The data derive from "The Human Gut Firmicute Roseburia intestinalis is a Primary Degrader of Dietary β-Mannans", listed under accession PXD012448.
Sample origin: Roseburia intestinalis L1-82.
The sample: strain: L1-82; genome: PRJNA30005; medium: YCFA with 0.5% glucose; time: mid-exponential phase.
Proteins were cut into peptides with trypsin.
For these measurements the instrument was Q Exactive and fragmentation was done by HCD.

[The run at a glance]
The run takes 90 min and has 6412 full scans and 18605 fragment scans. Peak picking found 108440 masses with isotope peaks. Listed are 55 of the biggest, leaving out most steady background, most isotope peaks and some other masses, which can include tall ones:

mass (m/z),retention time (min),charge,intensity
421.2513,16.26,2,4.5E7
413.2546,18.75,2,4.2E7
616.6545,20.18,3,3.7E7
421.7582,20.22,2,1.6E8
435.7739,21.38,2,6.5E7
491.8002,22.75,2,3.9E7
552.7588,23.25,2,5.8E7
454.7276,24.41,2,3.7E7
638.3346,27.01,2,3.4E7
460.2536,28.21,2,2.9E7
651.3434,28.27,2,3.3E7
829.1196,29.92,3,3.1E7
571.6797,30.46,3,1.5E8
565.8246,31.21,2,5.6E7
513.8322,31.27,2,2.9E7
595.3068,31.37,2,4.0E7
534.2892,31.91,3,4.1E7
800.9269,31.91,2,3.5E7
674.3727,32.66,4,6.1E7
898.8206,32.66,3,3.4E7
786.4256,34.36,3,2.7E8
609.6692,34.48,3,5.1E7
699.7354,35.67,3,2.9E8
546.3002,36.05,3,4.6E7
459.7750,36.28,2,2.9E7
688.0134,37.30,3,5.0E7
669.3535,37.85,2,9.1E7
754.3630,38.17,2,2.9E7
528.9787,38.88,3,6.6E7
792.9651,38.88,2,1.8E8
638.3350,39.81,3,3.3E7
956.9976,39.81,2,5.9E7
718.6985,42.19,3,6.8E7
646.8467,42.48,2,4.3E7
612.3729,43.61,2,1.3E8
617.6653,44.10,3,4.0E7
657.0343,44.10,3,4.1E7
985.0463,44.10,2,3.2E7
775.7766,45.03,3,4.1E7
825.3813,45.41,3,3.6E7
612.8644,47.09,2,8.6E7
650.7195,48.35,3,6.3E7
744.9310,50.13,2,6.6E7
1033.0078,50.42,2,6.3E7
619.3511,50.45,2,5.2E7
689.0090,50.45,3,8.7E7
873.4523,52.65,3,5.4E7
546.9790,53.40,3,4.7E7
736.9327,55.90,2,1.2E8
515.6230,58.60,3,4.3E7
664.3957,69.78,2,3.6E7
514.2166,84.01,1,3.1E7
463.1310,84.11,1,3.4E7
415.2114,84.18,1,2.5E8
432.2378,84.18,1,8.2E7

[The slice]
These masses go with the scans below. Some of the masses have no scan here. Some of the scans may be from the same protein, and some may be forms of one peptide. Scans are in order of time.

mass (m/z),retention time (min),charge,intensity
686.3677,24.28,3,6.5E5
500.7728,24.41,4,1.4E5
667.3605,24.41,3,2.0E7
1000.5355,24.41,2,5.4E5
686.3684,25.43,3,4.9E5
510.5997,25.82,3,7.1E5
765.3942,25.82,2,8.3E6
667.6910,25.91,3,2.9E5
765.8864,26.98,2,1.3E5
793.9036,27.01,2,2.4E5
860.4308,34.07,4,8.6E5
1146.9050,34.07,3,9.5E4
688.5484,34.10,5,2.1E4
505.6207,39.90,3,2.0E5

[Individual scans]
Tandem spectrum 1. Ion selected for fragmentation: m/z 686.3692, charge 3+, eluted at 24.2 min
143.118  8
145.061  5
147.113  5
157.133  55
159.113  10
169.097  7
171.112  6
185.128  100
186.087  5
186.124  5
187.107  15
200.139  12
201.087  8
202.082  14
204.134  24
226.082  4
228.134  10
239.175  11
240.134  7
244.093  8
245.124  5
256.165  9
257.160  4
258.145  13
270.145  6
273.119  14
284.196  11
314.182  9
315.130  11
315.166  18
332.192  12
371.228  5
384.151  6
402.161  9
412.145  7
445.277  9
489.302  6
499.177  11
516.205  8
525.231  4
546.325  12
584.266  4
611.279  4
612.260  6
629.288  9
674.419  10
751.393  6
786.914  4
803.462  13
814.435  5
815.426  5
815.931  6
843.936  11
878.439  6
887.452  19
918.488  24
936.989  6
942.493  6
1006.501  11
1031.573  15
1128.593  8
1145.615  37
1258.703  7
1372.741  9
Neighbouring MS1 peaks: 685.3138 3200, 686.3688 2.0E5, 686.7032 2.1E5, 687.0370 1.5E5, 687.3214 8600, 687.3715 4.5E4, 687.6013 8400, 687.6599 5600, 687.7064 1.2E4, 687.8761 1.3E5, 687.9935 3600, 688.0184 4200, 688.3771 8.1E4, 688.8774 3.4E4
Rank 1: no confident match

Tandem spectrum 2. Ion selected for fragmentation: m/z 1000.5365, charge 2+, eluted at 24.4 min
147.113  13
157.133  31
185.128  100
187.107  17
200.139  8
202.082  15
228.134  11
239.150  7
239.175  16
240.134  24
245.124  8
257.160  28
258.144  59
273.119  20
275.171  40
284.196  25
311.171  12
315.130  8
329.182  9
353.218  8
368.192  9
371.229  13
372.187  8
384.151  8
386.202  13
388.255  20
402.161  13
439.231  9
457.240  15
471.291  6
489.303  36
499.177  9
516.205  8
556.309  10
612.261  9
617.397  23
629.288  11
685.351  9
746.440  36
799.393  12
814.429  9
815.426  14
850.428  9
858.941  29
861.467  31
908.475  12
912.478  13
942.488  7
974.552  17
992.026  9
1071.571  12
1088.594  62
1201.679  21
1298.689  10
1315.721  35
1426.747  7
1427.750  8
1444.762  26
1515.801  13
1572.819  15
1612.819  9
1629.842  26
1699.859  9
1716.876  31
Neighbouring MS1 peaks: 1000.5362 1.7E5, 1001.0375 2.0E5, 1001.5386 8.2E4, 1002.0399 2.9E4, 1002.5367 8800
Rank 1: LAVSGGAENINLDEKTIQK 0.99
Protein: Membrane-associated protease 1 (RIL182_02786, C7GEF0)
Interpreted peaks:
- b2, 185.128
- y9, 1088.594
- y2-NH3, 258.144
- y2, 275.171
- y4, 489.303
- y6, 746.440
- y11, 1315.721
- y16, 1716.876
- a2, 157.133
- y7, 861.467
- y16^2, 858.941
- y2-H2O, 257.160
- y15, 1629.842
- y12, 1444.762
- b3, 284.196
- y5, 617.397
- y10, 1201.679
- y3, 388.255
- int SGGA, 273.119
- y8, 974.552
- int VS, 187.107
- y14, 1572.819
- int SGG, 202.082
- y15^2, 815.426
- b4, 371.229
- y1, 147.113
- y13, 1515.801
- b10, 912.478
- y17^2, 908.475
- b9, 799.393
- y9-NH3, 1071.571
- int NI, 228.134
- b7, 556.309
- y11-NH3, 1298.689
- precursor-NH3^2, 992.026
- b8, 685.351
- b16, 1612.819
- y16-NH3, 1699.859
- y16-NH3^2, 850.428
- b4-H2O, 353.218
- int AEN, 315.130
- int NI-CO, 200.139
- y12-H2O M+1, 1427.750
- y12-H2O, 1426.747
- y4-H2O, 471.291

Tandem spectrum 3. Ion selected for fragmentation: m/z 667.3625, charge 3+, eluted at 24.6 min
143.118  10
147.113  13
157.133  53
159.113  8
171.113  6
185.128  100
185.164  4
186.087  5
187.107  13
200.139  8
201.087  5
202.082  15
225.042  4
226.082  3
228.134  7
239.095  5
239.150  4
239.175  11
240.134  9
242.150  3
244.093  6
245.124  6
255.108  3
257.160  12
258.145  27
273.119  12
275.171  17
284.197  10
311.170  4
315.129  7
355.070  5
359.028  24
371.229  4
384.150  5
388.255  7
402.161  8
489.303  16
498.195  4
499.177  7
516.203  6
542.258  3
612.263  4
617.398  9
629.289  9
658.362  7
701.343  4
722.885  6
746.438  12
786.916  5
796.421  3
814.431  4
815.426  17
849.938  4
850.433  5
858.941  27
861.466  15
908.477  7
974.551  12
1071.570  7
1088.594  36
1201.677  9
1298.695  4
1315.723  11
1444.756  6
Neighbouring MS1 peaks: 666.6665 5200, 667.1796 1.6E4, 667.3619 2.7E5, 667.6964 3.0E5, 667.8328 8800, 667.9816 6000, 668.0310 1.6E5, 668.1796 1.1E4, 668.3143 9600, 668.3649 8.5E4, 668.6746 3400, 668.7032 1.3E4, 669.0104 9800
The same neutral mass as scan 2, at another charge and at about the same time. The peaks in common include that scan's y8, y9, y10, y11, y12, y15^2, y16^2 and y17^2.
Rank 1: LAVSGGAENINLDEKTIQK 0.99
Protein: Membrane-associated protease 1 (RIL182_02786, C7GEF0)
Interpreted peaks:
- b2, 185.128
- a2, 157.133
- y9, 1088.594
- y2-NH3, 258.145
- y16^2, 858.941
- y15^2, 815.426
- y2, 275.171
- y4, 489.303
- y7, 861.466
- int SGG, 202.082
- int VS, 187.107
- y1, 147.113
- y8, 974.551
- y6, 746.438
- int SGGA, 273.119
- y2-H2O, 257.160
- y11, 1315.723
- b3, 284.197
- int AV-CO, 143.118
- y10, 1201.677
- y5, 617.398
- int VS-CO, 159.113
- int NI-CO, 200.139
- y11^2, 658.362
- y3, 388.255
- y17^2, 908.477
- int AEN, 315.129
- y9-NH3, 1071.570
- int NI, 228.134
- int AV, 171.113
- y12^2, 722.885
- int EN, 244.093
- y12, 1444.756
- y16-NH3^2, 850.433
- int AE, 201.087
- int GGA, 186.087
- y14^2, 786.916
- b4, 371.229
- y16-H2O^2, 849.938
- y11-NH3, 1298.695
- int IQ, 242.150
- int EN-H2O, 226.082

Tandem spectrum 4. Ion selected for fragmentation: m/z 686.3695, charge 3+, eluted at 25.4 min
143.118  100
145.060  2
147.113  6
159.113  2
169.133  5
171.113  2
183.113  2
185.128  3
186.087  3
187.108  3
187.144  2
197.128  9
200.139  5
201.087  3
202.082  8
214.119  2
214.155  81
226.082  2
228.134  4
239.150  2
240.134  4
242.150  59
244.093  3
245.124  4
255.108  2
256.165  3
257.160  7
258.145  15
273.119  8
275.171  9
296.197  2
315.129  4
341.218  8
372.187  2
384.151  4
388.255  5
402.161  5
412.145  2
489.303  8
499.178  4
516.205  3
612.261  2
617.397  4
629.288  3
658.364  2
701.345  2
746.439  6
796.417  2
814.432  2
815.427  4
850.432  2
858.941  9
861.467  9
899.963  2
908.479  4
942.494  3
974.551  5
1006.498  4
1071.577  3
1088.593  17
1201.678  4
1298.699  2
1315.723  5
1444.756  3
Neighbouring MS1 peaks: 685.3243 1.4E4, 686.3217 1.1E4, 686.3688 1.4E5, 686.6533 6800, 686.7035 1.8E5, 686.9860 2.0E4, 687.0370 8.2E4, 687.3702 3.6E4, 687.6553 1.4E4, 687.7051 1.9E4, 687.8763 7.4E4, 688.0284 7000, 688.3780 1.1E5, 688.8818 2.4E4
Against scan 3, the neutral mass is about 57.02 Da heavier. Shared peaks include scan 3's y9, y10, y11, y11^2, y12, y15^2, y16^2 and y17^2. Shifted by that mass: that scan's b2 to 242.150, b3 to 341.218.
Rank 1: (cam)-LAVSGGAENINLDEKTIQK 0.85; alternatively none of these 0.15
Protein: Membrane-associated protease 1 (RIL182_02786, C7GEF0)
Interpreted peaks:
- a1, 143.118
- a2, 214.155
- b2, 242.150
- y9, 1088.593
- y2-NH3, 258.145
- y16^2, 858.941
- y7, 861.467
- y2, 275.171
- int SGG, 202.082
- y4, 489.303
- b3, 341.218
- int SGGA, 273.119
- y2-H2O, 257.160
- y1, 147.113
- y6, 746.439
- y8, 974.551
- y11, 1315.723
- y3, 388.255
- int NI-CO, 200.139
- y15^2, 815.427
- y10, 1201.678
- y5, 617.397
- int NI, 228.134
- int AEN, 315.129
- y17^2, 908.479
- y9-NH3, 1071.577
- int AE, 201.087
- y12, 1444.756
- int VS, 187.108
- int GGA, 186.087
- int EN, 244.093
- y17-NH3^2, 899.963
- b1, 171.113
- int SG, 145.060
- int EN-H2O, 226.082
- y11-NH3, 1298.699
- int VS-CO, 159.113
- y16-NH3^2, 850.432
- y11^2, 658.364

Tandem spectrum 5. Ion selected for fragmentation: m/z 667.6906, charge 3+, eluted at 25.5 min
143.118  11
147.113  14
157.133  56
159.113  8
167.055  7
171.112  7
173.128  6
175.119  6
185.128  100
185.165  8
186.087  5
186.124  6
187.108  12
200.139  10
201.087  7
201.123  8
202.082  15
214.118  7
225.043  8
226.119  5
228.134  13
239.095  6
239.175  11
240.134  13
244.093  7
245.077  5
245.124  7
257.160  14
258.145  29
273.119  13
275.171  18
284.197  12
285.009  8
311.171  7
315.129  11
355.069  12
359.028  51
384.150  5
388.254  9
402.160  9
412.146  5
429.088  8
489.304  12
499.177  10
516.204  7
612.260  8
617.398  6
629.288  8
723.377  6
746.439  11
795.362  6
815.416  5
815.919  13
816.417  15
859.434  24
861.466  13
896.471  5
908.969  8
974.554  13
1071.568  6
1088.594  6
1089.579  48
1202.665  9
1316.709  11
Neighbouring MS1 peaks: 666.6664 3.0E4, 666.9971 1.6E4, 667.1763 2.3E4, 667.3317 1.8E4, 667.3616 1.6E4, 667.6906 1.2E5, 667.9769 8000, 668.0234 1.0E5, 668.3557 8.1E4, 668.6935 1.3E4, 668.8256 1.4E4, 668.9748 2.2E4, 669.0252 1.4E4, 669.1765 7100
Compared with scan 3, this peptide measures about 0.98 Da heavier. Shared peaks include scan 3's y1, y2, y3, y4, y5, y6, y7 and y8. Moved by the same mass, divided by the ion's charge: that scan's y9 to 1089.579, y10 to 1202.665, y11 to 1316.709, y12^2 to 723.377, y15^2 to 815.919.
Rank 1: LAVSGGAENIN(deam)LDEKTIQK 0.90; alternatively LAVSGGAEN(deam)INLDEKTIQK 0.10
Protein: Membrane-associated protease 1 (RIL182_02786, C7GEF0)
Interpreted peaks, taking the likeliest candidate:
- b2, 185.128
- a2, 157.133
- y9, 1089.579
- y2-NH3, 258.145
- y16^2, 859.434
- y2, 275.171
- y15^2 M+1, 816.417
- int SGG, 202.082
- y2-H2O, 257.160
- y1, 147.113
- y7, 861.466
- int NI, 228.134
- y15^2, 815.919
- y8, 974.554
- int SGGA, 273.119
- y4, 489.304
- int VS, 187.108
- b3, 284.197
- int AV-CO, 143.118
- int AEN, 315.129
- y6, 746.439
- y11, 1316.709
- int NI-CO, 200.139
- y10, 1202.665
- y3, 388.254
- int VS-CO, 159.113
- y17^2, 908.969
- int AE, 201.087
- int AV, 171.112
- int EN, 244.093
- y9-H2O, 1071.568
- y5, 617.398
- y12^2, 723.377
- int GGA, 186.087
- int DE, 245.077

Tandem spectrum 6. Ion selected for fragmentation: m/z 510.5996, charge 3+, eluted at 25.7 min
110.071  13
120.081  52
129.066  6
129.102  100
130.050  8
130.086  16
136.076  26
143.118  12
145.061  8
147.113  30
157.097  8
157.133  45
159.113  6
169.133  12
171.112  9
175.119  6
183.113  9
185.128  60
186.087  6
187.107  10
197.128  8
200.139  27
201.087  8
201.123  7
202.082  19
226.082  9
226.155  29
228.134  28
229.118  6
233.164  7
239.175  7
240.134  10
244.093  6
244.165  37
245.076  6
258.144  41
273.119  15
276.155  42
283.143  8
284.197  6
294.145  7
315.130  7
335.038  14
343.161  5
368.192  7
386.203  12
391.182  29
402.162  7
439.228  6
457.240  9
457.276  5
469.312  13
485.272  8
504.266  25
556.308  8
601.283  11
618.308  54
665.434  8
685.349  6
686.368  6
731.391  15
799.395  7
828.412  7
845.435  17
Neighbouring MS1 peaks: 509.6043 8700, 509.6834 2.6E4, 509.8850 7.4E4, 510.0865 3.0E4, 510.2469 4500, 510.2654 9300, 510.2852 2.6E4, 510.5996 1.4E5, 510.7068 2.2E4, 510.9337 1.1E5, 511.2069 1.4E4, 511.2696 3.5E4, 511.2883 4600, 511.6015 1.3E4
Compared with scan 2, the neutral mass is about 470.28 Da lighter. Shared peaks include that scan's b2, b3, b7, b8, b9 and y1. Shifted by that mass: that scan's y6 to 276.155 (y2 here), y7 to 391.182 (y3 here), y8 to 504.266 (y4 here), y9 to 618.308 (y5 here), y10 to 731.391 (y6 here).
Rank 1: LAVSGGAENINLDEK 0.99
Protein: Membrane-associated protease 1 (RIL182_02786, C7GEF0)
Interpreted peaks:
- y1-H2O, 129.102
- b2, 185.128
- y5, 618.308
- a2, 157.133
- y2, 276.155
- y2-H2O, 258.144
- y1, 147.113
- y3, 391.182
- int NI, 228.134
- int NI-CO, 200.139
- y4, 504.266
- int SGG, 202.082
- y7, 845.435
- y1-NH3, 130.086
- int SGGA, 273.119
- y6, 731.391
- int AV-CO, 143.118
- y5-NH3, 601.283
- int VS, 187.107
- int EN-H2O, 226.082
- int AV, 171.112
- int SG, 145.061
- b7, 556.308
- b6, 485.272
- int AE, 201.087
- int LD-CO, 201.123
- b9, 799.395
- y7-NH3, 828.412
- int AEN, 315.130
- int VS-CO, 159.113
- int GGA, 186.087
- int GA, 129.066
- b8, 685.349
- int LD, 229.118
- int DE, 245.076
- b3, 284.197
- int EN, 244.093
- a6, 457.276
- int NLD, 343.161

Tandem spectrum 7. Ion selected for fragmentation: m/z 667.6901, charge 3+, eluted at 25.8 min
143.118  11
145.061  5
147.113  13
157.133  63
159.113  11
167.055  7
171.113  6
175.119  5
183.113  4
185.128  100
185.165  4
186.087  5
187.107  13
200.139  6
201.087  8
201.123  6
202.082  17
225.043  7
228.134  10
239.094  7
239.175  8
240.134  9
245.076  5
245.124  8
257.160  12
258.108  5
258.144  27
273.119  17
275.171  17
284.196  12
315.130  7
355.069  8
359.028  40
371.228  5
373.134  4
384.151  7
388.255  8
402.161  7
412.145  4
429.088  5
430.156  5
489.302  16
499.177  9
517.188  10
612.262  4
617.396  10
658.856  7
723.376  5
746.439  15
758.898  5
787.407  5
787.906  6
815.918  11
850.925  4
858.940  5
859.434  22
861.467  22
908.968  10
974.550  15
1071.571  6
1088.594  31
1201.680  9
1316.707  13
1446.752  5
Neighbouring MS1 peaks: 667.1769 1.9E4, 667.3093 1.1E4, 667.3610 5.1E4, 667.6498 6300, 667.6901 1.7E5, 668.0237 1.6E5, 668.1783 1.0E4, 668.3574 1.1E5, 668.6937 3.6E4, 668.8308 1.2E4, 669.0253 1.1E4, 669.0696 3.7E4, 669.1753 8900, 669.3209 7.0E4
The same precursor as scan 5 and at about the same time. A modification may sit on another residue here, which would move the fragments between the two sites. The peaks in common include that scan's y6, y7, y8, y11, y12^2, y15^2, y16^2 and y17^2.
Rank 1: LAVSGGAEN(deam)INLDEKTIQK 0.99
Protein: Membrane-associated protease 1 (RIL182_02786, C7GEF0)
Interpreted peaks:
- b2, 185.128
- a2, 157.133
- y9, 1088.594
- y2-NH3, 258.144
- y7, 861.467
- y16^2, 859.434
- int SGGA, 273.119
- y2, 275.171
- int SGG, 202.082
- y4, 489.302
- y6, 746.439
- y8, 974.550
- y11, 1316.707
- y1, 147.113
- int VS, 187.107
- b3, 284.196
- y2-H2O, 257.160
- int VS-CO, 159.113
- y15^2, 815.918
- int AV-CO, 143.118
- y17^2, 908.968
- y5, 617.396
- int IN, 228.134
- y10, 1201.680
- int AE, 201.087
- y3, 388.255
- int GGAE, 315.130
- y11^2, 658.856
- int AV, 171.113
- int IN-CO, 200.139
- y9-NH3, 1071.571
- y14^2 M+1, 787.906
- int GGA, 186.087
- int SG, 145.061
- y13^2, 758.898
- y12^2, 723.376
- int GAE, 258.108
- b4, 371.228
- int EN(deam), 245.076
- y14^2, 787.407
- y16-NH3^2, 850.925
- int GAEN(deam), 373.134

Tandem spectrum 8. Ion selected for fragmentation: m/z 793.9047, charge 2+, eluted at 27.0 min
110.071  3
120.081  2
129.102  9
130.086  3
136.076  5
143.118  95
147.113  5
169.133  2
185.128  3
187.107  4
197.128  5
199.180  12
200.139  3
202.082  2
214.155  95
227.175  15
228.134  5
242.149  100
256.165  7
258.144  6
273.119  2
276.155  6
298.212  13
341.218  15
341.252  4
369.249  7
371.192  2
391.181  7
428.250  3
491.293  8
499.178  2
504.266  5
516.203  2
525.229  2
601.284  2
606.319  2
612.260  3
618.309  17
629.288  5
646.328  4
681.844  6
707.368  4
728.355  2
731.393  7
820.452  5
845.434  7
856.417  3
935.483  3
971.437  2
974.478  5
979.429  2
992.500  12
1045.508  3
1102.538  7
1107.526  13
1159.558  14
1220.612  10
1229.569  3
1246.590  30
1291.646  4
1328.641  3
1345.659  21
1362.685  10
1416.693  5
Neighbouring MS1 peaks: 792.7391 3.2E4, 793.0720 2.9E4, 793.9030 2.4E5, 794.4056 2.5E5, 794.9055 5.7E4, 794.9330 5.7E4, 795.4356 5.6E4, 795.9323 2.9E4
Compared with scan 6, the neutral mass is about 57.02 Da heavier. Recurring here: scan 6's y1, y2, y3, y4, y5, y6 and y7. Moved by the same mass: scan 6's b2 to 242.149, b3 to 341.218, b9 to 856.417.
Rank 1: (cam)-LAVSGGAENINLDEK 0.85; alternatively none of these 0.15
Protein: Membrane-associated protease 1 (RIL182_02786, C7GEF0)
Interpreted peaks:
- b2, 242.149
- a2, 214.155
- a1, 143.118
- y12, 1246.590
- y13, 1345.659
- y5, 618.309
- b3, 341.218
- y11, 1159.558
- y1-H2O, 129.102
- y10, 1102.538
- y6, 731.393
- y7, 845.434
- y3, 391.181
- y2-H2O, 258.144
- y2, 276.155
- y8, 974.478
- y4, 504.266
- y14, 1416.693
- int NI, 228.134
- y1, 147.113
- int VS, 187.107
- y9, 1045.508
- b9, 856.417
- y12-NH3, 1229.569
- b4, 428.250
- y13-NH3, 1328.641
- int NI-CO, 200.139
- y1-NH3, 130.086
- int SGGA, 273.119
- y5-NH3, 601.284
- int SGG, 202.082

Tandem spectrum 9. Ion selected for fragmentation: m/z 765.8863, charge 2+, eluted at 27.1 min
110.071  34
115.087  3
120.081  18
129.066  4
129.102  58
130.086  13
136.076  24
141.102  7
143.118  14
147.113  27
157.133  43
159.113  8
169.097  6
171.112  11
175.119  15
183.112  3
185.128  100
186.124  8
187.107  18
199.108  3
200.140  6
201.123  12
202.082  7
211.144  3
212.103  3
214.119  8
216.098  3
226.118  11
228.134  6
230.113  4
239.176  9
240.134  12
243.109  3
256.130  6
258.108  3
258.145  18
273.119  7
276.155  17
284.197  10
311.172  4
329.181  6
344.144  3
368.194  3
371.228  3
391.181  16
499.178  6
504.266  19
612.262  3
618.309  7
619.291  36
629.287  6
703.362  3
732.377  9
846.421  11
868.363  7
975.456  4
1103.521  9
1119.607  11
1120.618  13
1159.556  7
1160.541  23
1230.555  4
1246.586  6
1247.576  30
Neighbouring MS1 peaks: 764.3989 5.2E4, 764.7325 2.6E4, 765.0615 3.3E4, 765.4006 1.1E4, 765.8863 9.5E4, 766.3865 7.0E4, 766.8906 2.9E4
Against scan 6, this peptide measures about 0.98 Da heavier. The peaks in common include that scan's b2, b3, y1, y2, y3 and y4. Moved by the same mass: scan 6's y5 to 619.291, y6 to 732.377, y7 to 846.421.
Rank 1: LAVSGGAENIN(deam)LDEK 0.95
Protein: Membrane-associated protease 1 (RIL182_02786, C7GEF0)
Interpreted peaks:
- b2, 185.128
- y1-H2O, 129.102
- a2, 157.133
- y5, 619.291
- y12, 1247.576
- y1, 147.113
- y11, 1160.541
- y4, 504.266
- int VS, 187.107
- y2-H2O, 258.145
- y2, 276.155
- y3, 391.181
- int AV-CO, 143.118
- y1-NH3, 130.086
- int AV, 171.112
- y7, 846.421
- b3, 284.197
- y6, 732.377
- y10, 1103.521
- int VS-CO, 159.113
- int SGG, 202.082
- int SGGA, 273.119
- int NI-CO, 200.140
- int VS-H2O, 169.097
- int NI, 228.134
- y8, 975.456
- y12-NH3, 1230.555
- int GA, 129.066
- int N(deam)LD, 344.144
- int GAE, 258.108
- b4, 371.228

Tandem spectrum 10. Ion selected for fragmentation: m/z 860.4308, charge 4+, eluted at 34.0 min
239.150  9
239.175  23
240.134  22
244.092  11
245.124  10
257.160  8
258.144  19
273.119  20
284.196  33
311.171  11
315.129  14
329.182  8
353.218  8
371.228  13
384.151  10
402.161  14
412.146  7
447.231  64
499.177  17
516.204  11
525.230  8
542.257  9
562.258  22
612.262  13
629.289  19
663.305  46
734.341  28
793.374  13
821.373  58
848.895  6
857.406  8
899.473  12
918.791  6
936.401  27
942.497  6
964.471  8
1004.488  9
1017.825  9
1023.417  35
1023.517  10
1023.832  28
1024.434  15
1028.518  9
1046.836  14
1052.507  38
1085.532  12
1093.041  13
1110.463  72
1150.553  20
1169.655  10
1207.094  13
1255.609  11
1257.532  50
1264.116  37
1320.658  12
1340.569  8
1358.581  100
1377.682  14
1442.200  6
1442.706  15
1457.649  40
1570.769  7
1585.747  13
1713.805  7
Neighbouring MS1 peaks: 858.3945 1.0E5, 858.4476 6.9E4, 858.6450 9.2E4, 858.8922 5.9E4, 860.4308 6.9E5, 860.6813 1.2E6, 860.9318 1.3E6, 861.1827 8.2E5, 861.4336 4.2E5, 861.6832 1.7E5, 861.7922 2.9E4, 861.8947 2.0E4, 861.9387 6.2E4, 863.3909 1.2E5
Against scan 3, the neutral mass is about 1438.63 Da heavier. The peaks in common include scan 3's b3 and b4. Shifted by that mass, divided by the ion's charge: that scan's y1 to 1585.747 (y15 here), y2 to 1713.805 (y16 here), y11^2 to 1377.682 (y25^2 here), y12^2 to 1442.200 (y26^2 here).
Rank 1: LAVSGGAENINLDEKTIQKVTFSSDSATDSNAR 0.99
Protein: Membrane-associated protease 1 (RIL182_02786, C7GEF0)
Interpreted peaks:
- y13, 1358.581
- y11, 1110.463
- y4, 447.231
- y8, 821.373
- y12, 1257.532
- y6, 663.305
- y14, 1457.649
- y30^3, 1052.507
- y23^2, 1264.116
- b3, 284.196
- y7, 734.341
- y9, 936.401
- y5, 562.258
- int EK-H2O, 240.134
- y5-NH3^2, 273.119
- y21^2, 1150.553
- int EK, 258.144
- y26^2 M+1, 1442.706
- y25^2, 1377.682
- int AEN, 315.129
- y15^2, 793.374
- y20^2, 1093.041
- y22^2, 1207.094
- b4, 371.228
- y15, 1585.747
- y24^2, 1320.658
- y31^3, 1085.532
- y23-NH3^2, 1255.609
- int EN, 244.092
- y19^2, 1028.518
- y28^3, 1004.488
- int QK, 257.160
- y13-H2O, 1340.569
- b4-H2O, 353.218
- y18^2, 964.471
- y16^2, 857.406
- y16, 1713.805
- y25^3, 918.791
- y16-NH3^2, 848.895
- y26^2, 1442.200

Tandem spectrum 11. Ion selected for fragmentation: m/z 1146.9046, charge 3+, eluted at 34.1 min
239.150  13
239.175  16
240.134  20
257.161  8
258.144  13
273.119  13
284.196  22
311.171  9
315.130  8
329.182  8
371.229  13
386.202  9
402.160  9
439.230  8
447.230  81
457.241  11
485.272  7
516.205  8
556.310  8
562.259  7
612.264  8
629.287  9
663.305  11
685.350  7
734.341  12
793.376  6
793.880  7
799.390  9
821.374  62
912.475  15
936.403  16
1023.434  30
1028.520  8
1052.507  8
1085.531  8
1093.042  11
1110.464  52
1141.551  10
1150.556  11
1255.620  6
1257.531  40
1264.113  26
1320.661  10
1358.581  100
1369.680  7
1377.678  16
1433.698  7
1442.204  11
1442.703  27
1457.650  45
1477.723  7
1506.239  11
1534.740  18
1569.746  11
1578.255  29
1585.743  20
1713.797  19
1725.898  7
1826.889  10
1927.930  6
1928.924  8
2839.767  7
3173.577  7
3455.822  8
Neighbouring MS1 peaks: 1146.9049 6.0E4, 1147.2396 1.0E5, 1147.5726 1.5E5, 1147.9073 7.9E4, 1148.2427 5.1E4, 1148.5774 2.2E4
The same neutral mass as scan 10, at another charge and at about the same time. Recurring here: that scan's y20^2, y21^2, y23^2, y24^2, y25^2, y26^2, y30^3 and y31^3.
Rank 1: LAVSGGAENINLDEKTIQKVTFSSDSATDSNAR 0.99
Protein: Membrane-associated protease 1 (RIL182_02786, C7GEF0)
Interpreted peaks:
- y13, 1358.581
- y4, 447.230
- y8, 821.374
- y11, 1110.464
- y14, 1457.650
- y12, 1257.531
- y10, 1023.434
- y30^2, 1578.255
- y26^2 M+1, 1442.703
- y23^2, 1264.113
- b3, 284.196
- y15, 1585.743
- int EK-H2O, 240.134
- y16, 1713.797
- y29^2, 1534.740
- y25^2, 1377.678
- y9, 936.403
- b10, 912.475
- int EK, 258.144
- y5-NH3^2, 273.119
- b4, 371.229
- y7, 734.341
- y6, 663.305
- y26^2, 1442.204
- y21^2, 1150.556
- y28^2, 1506.239
- y20^2, 1093.042
- y30-NH3^2, 1569.746
- y21-H2O^2, 1141.551
- y17, 1826.889
- y24^2, 1320.661
- b9, 799.390
- y18 M+1, 1928.924
- int QK, 257.161
- y31^3, 1085.531
- y30^3, 1052.507
- b7, 556.310
- y19^2, 1028.520
- int AEN, 315.130
- b6, 485.272
- y15^2 M+1, 793.880
- y26-NH3^2, 1433.698
- y5, 562.259
- b17, 1725.898
- y27^2, 1477.723
- b8, 685.350
- y15^2, 793.376
- y18, 1927.930

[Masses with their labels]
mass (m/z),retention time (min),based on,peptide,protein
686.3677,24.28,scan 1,unassigned,-
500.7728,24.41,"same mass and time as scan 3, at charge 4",LAVSGGAENINLDEKTIQK,Membrane-associated protease 1 (C7GEF0)
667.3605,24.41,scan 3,LAVSGGAENINLDEKTIQK,Membrane-associated protease 1 (C7GEF0)
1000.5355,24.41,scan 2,LAVSGGAENINLDEKTIQK,Membrane-associated protease 1 (C7GEF0)
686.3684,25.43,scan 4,(cam)-LAVSGGAENINLDEKTIQK,Membrane-associated protease 1 (C7GEF0)
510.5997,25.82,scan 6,LAVSGGAENINLDEK,Membrane-associated protease 1 (C7GEF0)
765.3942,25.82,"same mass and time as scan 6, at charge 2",LAVSGGAENINLDEK,Membrane-associated protease 1 (C7GEF0)
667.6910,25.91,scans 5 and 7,LAVSGGAEN(deam)INLDEKTIQK,Membrane-associated protease 1 (C7GEF0)
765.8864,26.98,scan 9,LAVSGGAENIN(deam)LDEK,Membrane-associated protease 1 (C7GEF0)
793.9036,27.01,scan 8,(cam)-LAVSGGAENINLDEK,Membrane-associated protease 1 (C7GEF0)
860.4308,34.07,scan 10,LAVSGGAENINLDEKTIQKVTFSSDSATDSNAR,Membrane-associated protease 1 (C7GEF0)
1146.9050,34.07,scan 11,LAVSGGAENINLDEKTIQKVTFSSDSATDSNAR,Membrane-associated protease 1 (C7GEF0)
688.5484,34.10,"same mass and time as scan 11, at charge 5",LAVSGGAENINLDEKTIQKVTFSSDSATDSNAR,Membrane-associated protease 1 (C7GEF0)
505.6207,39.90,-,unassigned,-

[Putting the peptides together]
- Scans 2, 3, 4, 5, 6, 7, 8, 9, 10 and 11: 3 peptides of Membrane-associated protease 1 (RIL182_02786, C7GEF0). These scans cover residues 5-37 of its 142 residues.